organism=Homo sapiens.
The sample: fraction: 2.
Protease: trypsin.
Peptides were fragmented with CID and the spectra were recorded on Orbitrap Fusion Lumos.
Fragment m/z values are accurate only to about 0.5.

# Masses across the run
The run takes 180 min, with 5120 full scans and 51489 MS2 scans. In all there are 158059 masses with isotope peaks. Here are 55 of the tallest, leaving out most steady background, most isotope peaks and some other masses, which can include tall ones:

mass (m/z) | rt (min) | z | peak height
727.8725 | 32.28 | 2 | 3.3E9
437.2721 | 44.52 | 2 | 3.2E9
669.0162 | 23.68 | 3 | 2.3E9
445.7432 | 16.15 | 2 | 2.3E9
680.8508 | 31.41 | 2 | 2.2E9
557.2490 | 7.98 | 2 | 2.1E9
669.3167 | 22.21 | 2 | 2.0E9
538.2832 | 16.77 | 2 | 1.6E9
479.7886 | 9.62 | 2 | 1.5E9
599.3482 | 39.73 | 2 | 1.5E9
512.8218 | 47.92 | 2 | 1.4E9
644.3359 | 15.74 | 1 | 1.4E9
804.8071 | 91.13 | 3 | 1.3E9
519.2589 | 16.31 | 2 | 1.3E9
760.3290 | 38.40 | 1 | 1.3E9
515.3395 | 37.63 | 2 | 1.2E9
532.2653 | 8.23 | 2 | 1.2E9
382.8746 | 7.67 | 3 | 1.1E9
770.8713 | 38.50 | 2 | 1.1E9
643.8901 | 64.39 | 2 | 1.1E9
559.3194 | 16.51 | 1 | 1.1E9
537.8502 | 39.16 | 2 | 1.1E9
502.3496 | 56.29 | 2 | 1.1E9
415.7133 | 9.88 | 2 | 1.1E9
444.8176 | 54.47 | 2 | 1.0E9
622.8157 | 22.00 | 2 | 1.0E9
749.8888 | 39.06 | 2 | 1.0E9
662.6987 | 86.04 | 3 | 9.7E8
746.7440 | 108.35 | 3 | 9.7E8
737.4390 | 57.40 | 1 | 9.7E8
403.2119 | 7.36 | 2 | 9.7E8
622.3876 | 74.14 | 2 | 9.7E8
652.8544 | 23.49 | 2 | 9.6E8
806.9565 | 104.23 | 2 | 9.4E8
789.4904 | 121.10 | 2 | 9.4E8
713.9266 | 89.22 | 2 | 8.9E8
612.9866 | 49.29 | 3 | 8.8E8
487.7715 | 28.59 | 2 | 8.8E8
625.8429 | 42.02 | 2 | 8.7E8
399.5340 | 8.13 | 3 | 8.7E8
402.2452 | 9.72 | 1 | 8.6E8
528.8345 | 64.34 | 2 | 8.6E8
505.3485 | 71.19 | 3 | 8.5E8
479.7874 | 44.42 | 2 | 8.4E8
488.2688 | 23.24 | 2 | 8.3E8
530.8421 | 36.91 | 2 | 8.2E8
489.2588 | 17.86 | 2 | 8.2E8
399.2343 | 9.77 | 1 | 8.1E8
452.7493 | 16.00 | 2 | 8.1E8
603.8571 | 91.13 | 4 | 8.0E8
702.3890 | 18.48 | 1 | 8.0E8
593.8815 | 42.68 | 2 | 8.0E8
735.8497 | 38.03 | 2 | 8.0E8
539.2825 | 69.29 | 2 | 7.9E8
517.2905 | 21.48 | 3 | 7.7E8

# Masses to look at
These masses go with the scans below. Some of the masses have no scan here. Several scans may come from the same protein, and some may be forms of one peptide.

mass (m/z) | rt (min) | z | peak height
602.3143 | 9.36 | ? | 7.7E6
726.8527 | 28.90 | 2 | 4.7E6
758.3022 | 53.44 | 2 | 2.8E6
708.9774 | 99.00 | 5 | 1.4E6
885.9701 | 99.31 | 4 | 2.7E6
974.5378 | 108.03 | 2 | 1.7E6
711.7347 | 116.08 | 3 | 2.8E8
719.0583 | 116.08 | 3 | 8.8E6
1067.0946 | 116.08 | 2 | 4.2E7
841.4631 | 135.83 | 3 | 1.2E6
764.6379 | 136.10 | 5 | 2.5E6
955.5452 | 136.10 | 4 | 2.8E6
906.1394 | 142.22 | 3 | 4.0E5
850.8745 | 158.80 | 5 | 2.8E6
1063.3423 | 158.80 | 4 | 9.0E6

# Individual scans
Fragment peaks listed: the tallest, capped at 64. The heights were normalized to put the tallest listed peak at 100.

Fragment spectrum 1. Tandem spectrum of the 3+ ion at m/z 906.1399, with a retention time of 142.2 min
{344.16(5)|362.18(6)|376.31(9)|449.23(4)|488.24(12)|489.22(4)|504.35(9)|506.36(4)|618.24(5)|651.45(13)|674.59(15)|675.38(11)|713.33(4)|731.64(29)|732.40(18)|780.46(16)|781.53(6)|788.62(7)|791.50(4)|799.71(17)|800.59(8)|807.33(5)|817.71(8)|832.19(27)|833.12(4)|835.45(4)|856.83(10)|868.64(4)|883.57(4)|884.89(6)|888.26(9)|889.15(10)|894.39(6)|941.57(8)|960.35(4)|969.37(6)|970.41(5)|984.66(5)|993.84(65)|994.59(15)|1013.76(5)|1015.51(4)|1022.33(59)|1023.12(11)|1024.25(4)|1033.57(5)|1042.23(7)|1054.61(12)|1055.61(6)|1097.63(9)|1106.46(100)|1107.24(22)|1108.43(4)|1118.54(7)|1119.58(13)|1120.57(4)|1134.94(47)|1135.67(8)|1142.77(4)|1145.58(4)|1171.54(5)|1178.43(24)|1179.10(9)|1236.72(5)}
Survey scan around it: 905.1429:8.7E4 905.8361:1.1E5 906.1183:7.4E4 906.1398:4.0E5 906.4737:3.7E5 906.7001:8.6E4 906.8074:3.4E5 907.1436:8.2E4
Annotation:
  376.31 y_1
  504.35 y_2
  651.45 y_3
  780.46 y_4
  994.59 y_6
  832.19 y_12^2
  993.84 y_15^2
  1022.33 y_16^2
  1106.46 y_18^2
  1134.94 y_19^2
  1178.43 y_20^2
  362.18 b_3
  449.23 b_4
  506.36 b_5
  941.57 b_10
  1054.61 b_11
  1033.57 b_20^2
  344.16 b_3-H2O
  488.24 b_5-H2O
  713.33 b_8-H2O
  1236.72 b_13-H2O
  489.22 b_5-H2O 13C
  781.53 y_4 13C
  1055.61 b_11 13C
Sequence: (+42.01)-ATFSGPAGPILSLNPQEDVEFQK(+229.16)
Certainty: 0.99
Source protein: MKI67 FHA domain-interacting nucleolar phosphoprotein (NIFK, Q9BYG3)

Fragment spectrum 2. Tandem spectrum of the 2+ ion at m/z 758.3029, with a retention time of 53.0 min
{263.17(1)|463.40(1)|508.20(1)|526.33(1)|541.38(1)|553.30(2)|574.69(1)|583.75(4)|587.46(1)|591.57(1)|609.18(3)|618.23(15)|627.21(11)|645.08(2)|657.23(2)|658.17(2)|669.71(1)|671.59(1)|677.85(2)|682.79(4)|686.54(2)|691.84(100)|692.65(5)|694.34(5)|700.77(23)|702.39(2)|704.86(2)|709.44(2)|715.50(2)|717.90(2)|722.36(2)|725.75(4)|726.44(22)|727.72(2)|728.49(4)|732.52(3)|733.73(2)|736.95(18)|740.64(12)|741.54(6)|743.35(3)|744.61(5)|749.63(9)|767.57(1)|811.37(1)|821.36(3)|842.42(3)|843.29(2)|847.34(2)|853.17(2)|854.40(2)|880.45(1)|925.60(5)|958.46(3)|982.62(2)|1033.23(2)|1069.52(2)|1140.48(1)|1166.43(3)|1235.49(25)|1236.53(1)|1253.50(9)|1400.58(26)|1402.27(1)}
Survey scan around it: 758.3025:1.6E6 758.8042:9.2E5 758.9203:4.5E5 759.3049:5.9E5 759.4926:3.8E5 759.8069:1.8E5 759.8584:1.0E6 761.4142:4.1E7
Annotation:
  821.36 b_5
  1166.43 b_8
  1253.50 b_9
  1400.58 b_10
  1235.49 b_9-H2O
  749.63 precursor-H2O^2
  1236.53 b_9-H2O 13C
Sequence: (+229.16)-EM(+15.99)AEDDDDSFP
Certainty: 0.90
Source protein: 26S proteasome non-ATPase regulatory subunit 3 (PSMD3, O43242)

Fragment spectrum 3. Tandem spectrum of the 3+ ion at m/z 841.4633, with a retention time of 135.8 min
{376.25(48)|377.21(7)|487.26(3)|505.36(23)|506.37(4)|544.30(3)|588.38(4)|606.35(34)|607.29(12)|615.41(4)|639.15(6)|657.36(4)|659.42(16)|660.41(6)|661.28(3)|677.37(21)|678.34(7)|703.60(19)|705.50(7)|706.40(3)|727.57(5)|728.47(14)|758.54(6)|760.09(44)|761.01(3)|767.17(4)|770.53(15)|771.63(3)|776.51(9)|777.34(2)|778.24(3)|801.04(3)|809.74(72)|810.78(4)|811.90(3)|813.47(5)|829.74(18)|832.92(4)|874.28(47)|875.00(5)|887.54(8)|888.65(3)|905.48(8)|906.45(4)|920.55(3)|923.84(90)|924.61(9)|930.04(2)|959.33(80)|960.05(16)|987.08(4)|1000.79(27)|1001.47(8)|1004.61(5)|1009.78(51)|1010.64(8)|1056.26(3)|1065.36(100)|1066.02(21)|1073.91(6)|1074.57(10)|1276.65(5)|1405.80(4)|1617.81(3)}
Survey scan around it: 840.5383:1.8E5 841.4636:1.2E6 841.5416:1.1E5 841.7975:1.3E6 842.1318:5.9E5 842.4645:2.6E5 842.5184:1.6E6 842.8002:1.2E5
Annotation: none
Sequence: no peptide assigned

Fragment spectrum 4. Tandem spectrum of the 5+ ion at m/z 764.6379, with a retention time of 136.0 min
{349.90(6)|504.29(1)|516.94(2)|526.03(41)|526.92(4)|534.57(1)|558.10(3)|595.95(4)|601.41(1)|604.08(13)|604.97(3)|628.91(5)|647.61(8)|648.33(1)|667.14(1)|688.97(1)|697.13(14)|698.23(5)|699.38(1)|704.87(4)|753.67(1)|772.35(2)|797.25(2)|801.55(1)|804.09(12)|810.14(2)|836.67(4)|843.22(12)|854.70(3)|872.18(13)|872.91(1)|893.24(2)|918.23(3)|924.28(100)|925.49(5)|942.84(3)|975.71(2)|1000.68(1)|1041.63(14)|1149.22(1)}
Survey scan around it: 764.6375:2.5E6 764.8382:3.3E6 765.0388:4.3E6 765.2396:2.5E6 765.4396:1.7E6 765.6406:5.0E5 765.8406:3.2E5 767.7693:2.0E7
Annotation:
  349.90 y_5^2
  526.03 y_9^2
  604.08 y_10^2
  647.61 y_11^2
  697.13 y_12^2
  797.25 y_14^2
  854.70 y_15^2
  836.67 b_12^2
  942.84 b_14^2
  924.28 b_22^3
  1041.63 b_26^3
Sequence: (+229.16)-K(+229.16)TPESFLGPNAALVDLDSLVSRPGPTPPGAK(+229.16)
Certainty: 0.99
Source protein: Epsin-1 (EPN1, Q9Y6I3)

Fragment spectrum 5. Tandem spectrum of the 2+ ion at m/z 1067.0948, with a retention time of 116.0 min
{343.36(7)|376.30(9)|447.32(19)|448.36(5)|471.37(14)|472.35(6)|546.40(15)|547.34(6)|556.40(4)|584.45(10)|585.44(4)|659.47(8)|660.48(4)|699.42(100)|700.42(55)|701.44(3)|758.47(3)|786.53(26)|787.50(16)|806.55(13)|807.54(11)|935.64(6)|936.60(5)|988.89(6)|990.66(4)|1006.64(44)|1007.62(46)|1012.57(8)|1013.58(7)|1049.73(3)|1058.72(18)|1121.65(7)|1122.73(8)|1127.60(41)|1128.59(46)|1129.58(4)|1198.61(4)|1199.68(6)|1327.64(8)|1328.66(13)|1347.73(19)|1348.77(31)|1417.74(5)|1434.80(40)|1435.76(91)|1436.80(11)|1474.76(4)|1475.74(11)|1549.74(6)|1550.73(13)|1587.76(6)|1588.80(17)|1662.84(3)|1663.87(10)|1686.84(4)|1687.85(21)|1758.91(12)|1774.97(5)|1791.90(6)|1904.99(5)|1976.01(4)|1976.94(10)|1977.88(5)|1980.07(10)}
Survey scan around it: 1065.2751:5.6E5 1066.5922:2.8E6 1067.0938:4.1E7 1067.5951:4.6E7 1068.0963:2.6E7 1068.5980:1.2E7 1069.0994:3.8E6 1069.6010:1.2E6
Annotation:
  376.30 y_1
  447.32 y_2
  546.40 y_3
  659.47 y_4
  806.55 y_5
  935.64 y_6
  1006.64 y_7
  1121.65 y_8
  1347.73 y_10
  1434.80 y_11
  1549.74 y_12
  1662.84 y_13
  343.36 b_1
  471.37 b_2
  584.45 b_3
  699.42 b_4
  786.53 b_5
  1012.57 b_7
  1127.60 b_8
  1198.61 b_9
  1327.64 b_10
  1474.76 b_11
  1587.76 b_12
  1686.84 b_13
  1417.74 y_11-NH3
  556.40 a_3
  758.47 a_5
  448.36 y_2 13C
  472.35 b_2 13C
  547.34 y_3 13C
  585.44 b_3 13C
  660.48 y_4 13C
  700.42 b_4 13C
  787.50 b_5 13C
Sequence: (+229.16)-LQLDSPEDAEFIVAK(+229.16)
Certainty: 0.99
Source protein: 26S proteasome non-ATPase regulatory subunit 3 (PSMD3, O43242)

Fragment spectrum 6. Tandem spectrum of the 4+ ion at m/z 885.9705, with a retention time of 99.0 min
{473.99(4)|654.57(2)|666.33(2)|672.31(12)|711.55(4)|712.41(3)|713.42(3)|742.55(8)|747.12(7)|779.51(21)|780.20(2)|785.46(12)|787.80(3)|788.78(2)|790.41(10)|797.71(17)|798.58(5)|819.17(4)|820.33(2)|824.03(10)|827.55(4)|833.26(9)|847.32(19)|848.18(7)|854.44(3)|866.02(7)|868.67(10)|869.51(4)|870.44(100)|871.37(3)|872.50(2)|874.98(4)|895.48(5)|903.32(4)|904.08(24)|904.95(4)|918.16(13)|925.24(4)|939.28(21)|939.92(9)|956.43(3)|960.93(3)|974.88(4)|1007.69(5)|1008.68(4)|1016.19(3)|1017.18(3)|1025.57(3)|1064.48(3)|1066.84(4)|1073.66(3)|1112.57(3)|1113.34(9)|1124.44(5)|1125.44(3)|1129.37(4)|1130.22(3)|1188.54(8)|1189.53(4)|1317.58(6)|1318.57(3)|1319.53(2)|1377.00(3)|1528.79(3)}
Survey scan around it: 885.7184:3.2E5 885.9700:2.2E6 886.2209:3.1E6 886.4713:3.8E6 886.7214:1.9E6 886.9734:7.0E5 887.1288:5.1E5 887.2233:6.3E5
Annotation:
  797.71 y_10^2
  847.32 y_11^2
  939.28 y_13^2
  1007.69 y_14^2
  672.31 y_14^3
  1112.57 y_16^2
  742.55 y_16^3
  785.46 y_17^3
  918.16 y_21^3
  790.41 b_5
  1073.66 b_8
  1188.54 b_9
  1317.58 b_10
  833.26 b_13^2
  868.67 b_14^2
  870.44 b_6-NH3
  824.03 b_13-H2O^2
  871.37 b_6-NH3 13C
  1189.53 b_9 13C
  1318.57 b_10 13C
Sequence: (+229.16)-DGQM(+15.99)LPGEDEPLHALVTANTMENVK(+229.16)K(+229.16)
Certainty: 0.99
Source protein: Splicing factor 1 (SF1, Q15637)

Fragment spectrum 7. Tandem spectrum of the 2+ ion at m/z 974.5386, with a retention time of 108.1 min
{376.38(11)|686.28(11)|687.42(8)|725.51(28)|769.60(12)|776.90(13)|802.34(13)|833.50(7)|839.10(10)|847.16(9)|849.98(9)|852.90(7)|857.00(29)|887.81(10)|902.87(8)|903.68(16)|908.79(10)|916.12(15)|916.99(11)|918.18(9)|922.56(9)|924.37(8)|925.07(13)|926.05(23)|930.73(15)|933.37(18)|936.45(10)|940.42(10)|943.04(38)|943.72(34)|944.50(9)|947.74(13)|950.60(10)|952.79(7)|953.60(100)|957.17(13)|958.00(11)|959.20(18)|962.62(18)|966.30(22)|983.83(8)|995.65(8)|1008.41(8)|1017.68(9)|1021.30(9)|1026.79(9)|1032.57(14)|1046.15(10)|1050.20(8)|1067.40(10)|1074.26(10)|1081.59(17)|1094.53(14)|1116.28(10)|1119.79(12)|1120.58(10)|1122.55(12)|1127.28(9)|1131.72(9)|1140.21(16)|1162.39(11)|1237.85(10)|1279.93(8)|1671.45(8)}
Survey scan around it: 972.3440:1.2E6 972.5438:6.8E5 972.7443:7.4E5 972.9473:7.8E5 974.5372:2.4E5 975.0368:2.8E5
Annotation: none
Sequence: unidentified

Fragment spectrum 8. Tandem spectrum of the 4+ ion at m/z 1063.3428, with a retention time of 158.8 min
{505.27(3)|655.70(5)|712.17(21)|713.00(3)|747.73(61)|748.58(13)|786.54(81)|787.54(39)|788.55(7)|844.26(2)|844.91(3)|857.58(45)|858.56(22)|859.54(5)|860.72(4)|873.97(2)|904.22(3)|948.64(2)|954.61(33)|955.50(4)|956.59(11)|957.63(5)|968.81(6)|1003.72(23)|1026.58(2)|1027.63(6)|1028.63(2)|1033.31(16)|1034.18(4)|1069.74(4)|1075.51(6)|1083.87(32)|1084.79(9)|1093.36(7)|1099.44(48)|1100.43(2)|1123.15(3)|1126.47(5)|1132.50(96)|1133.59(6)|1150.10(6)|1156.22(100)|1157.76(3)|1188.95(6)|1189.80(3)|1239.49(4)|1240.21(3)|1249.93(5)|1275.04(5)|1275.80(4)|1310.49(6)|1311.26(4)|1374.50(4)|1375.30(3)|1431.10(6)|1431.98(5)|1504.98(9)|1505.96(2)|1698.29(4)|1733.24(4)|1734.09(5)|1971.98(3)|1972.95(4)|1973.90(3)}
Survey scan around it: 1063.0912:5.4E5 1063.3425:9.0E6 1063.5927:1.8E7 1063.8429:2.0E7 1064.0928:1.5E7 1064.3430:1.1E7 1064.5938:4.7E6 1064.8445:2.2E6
Annotation:
  505.27 y_2
  786.54 y_5
  857.58 y_6
  956.59 y_7
  1027.63 y_8
  712.17 b_8^2
  747.73 b_9^2
  904.22 b_12^2
  968.81 b_13^2
  1033.31 b_14^2
  1083.87 b_15^2
  1132.50 b_16^2
  1188.95 b_17^2
  1239.49 b_18^2
  1275.04 b_19^2
  1310.49 b_20^2
  1374.50 b_21^2
  1431.10 b_22^2
  1733.24 b_28^2
  1123.15 b_16-H2O^2
  787.54 y_5 13C
  858.56 y_6 13C
  957.63 y_7 13C
  1028.63 y_8 13C
Sequence: (+229.16)-LK(+229.16)PYVSYLAPESEETPLTAAQLFSEAVAPAIEK(+229.16)
Certainty: 0.99
Source protein: Large ribosomal subunit protein mL41 (MRPL41, Q8IXM3)

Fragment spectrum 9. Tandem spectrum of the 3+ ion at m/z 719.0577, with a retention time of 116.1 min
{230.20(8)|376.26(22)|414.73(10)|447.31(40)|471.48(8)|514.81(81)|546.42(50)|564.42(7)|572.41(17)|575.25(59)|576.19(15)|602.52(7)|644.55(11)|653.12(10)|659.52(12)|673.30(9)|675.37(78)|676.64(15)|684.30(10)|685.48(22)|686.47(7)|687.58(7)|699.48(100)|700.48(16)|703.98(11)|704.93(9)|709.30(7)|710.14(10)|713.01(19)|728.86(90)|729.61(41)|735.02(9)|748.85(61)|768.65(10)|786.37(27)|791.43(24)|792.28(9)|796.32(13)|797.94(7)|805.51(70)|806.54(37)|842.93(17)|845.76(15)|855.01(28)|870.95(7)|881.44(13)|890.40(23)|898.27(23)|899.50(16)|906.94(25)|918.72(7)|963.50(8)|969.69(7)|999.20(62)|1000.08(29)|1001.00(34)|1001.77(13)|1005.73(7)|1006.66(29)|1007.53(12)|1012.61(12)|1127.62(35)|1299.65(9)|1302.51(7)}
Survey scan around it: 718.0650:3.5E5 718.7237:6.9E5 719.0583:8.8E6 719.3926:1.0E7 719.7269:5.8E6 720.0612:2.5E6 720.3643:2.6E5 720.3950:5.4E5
Compared with scan 5, this peptide measures about 21.98 Da heavier. The peaks in common include scan 5's b_4, b_7, b_8, y_1, y_2, y_3, y_4 and y_5.
Annotation:
  376.26 y_1
  447.31 y_2
  546.42 y_3
  659.52 y_4
  806.54 y_5
  514.81 y_7^2
  572.41 y_8^2
  685.48 y_10^2
  728.86 y_11^2
  842.93 y_13^2
  906.94 y_14^2
  471.48 b_2
  699.48 b_4
  1012.61 b_7
  1127.62 b_8
  564.42 b_8^2
  675.37 b_10^2
  748.85 b_11^2
  805.51 b_12^2
  855.01 b_13^2
  890.40 b_14^2
  881.44 b_14-H2O^2
  786.37 b_5 or y_12^2
  700.48 b_4 13C
Sequence: (+229.16)-LQLDSPEDAEFIVAK(+229.16) + a sodium ion in place of a proton (+21.982 Da) (site open)
Certainty: 0.90
Source protein: 26S proteasome non-ATPase regulatory subunit 3 (PSMD3, O43242)

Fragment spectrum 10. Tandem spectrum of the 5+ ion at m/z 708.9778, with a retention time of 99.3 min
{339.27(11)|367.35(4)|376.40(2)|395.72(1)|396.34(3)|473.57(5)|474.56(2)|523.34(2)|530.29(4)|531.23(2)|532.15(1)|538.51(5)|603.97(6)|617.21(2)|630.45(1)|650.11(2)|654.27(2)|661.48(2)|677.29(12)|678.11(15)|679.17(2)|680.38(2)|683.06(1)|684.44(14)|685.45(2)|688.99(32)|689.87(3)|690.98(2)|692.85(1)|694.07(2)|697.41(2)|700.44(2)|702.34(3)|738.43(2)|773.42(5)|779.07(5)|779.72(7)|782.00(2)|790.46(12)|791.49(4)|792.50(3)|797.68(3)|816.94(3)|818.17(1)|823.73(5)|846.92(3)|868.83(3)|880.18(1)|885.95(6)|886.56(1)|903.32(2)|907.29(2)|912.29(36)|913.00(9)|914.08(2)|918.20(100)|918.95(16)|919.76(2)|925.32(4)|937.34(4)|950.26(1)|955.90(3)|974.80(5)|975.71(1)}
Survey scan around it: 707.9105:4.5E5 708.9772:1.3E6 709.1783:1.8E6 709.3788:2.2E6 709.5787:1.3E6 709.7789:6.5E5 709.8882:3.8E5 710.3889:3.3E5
Annotation:
  367.35 y_2^2
  538.51 y_5^2
  603.97 y_6^2
  918.20 y_21^3
  530.29 b_3
  677.29 b_4
  339.27 b_4^2
  790.46 b_5
  773.42 b_5-NH3
  791.49 b_5 13C
Sequence: (+229.16)-DGQM(+15.99)LPGEDEPLHALVTANTMENVK(+229.16)K(+229.16)
Certainty: 0.99
Source protein: Splicing factor 1 (SF1, Q15637)

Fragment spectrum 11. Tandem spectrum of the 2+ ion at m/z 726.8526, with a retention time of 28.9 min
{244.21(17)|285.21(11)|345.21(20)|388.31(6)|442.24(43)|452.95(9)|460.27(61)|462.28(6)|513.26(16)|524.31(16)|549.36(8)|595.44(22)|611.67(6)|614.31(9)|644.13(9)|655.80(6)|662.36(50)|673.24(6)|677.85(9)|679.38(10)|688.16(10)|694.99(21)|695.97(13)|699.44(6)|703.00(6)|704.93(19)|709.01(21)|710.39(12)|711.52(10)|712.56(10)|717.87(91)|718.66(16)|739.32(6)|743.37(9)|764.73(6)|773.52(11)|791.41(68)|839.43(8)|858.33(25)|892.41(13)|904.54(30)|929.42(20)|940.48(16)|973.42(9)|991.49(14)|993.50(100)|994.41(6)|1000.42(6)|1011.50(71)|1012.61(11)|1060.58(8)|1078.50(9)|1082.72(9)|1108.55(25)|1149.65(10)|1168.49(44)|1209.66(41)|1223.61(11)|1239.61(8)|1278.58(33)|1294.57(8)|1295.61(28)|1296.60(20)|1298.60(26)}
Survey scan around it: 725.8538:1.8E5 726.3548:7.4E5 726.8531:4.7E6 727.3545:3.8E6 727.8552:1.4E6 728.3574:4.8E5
Annotation:
  462.28 y_4
  549.36 y_5
  791.41 y_7
  892.41 y_8
  993.50 y_9
  1108.55 y_10
  345.21 b_1
  460.27 b_2
  904.54 b_6
  991.49 b_7
  1078.50 b_8
  1149.65 b_9
  1278.58 b_10
  442.24 b_2-H2O
  973.42 b_7-H2O
  1060.58 b_8-H2O
  662.36 y_6 or b_4
  717.87 precursor-H2O^2
  994.41 y_9 13C
Sequence: (+229.16)-DDTTELSSAER
Certainty: 0.99
Source protein: Kelch-like protein 20 (KLHL20, Q9Y2M5)

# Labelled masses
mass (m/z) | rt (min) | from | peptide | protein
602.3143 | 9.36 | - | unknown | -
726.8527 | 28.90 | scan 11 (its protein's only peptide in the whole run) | (+229.16)-DDTTELSSAER | KLHL20 (rests on one peptide)
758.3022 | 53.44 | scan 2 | (+229.16)-EM(+15.99)AEDDDDSFP | PSMD3
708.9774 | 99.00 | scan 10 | (+229.16)-DGQM(+15.99)LPGEDEPLHALVTANTMENVK(+229.16)K(+229.16) | SF1
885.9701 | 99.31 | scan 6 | (+229.16)-DGQM(+15.99)LPGEDEPLHALVTANTMENVK(+229.16)K(+229.16) | SF1
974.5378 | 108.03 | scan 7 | unknown | -
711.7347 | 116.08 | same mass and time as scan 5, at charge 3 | (+229.16)-LQLDSPEDAEFIVAK(+229.16) | PSMD3
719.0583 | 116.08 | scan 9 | (+229.16)-LQLDSPEDAEFIVAK(+229.16) plus a sodium ion in place of a proton (+21.982 Da), site not determined | PSMD3
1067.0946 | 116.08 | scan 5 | (+229.16)-LQLDSPEDAEFIVAK(+229.16) | PSMD3
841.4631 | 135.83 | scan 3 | unknown | -
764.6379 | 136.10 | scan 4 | (+229.16)-K(+229.16)TPESFLGPNAALVDLDSLVSRPGPTPPGAK(+229.16) | EPN1
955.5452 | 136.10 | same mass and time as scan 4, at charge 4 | (+229.16)-K(+229.16)TPESFLGPNAALVDLDSLVSRPGPTPPGAK(+229.16) | EPN1
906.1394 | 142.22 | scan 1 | (+42.01)-ATFSGPAGPILSLNPQEDVEFQK(+229.16) | NIFK
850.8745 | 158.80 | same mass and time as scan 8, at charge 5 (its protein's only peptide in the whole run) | (+229.16)-LK(+229.16)PYVSYLAPESEETPLTAAQLFSEAVAPAIEK(+229.16) | MRPL41 (rests on one peptide)
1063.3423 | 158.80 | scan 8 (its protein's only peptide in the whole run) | (+229.16)-LK(+229.16)PYVSYLAPESEETPLTAAQLFSEAVAPAIEK(+229.16) | MRPL41 (rests on one peptide)

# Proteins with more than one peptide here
- Scans 2, 5 and 9: 2 peptides of 26S proteasome non-ATPase regulatory subunit 3 (PSMD3, O43242). These scans cover residues 426-440 and 524-534 of its 534 residues.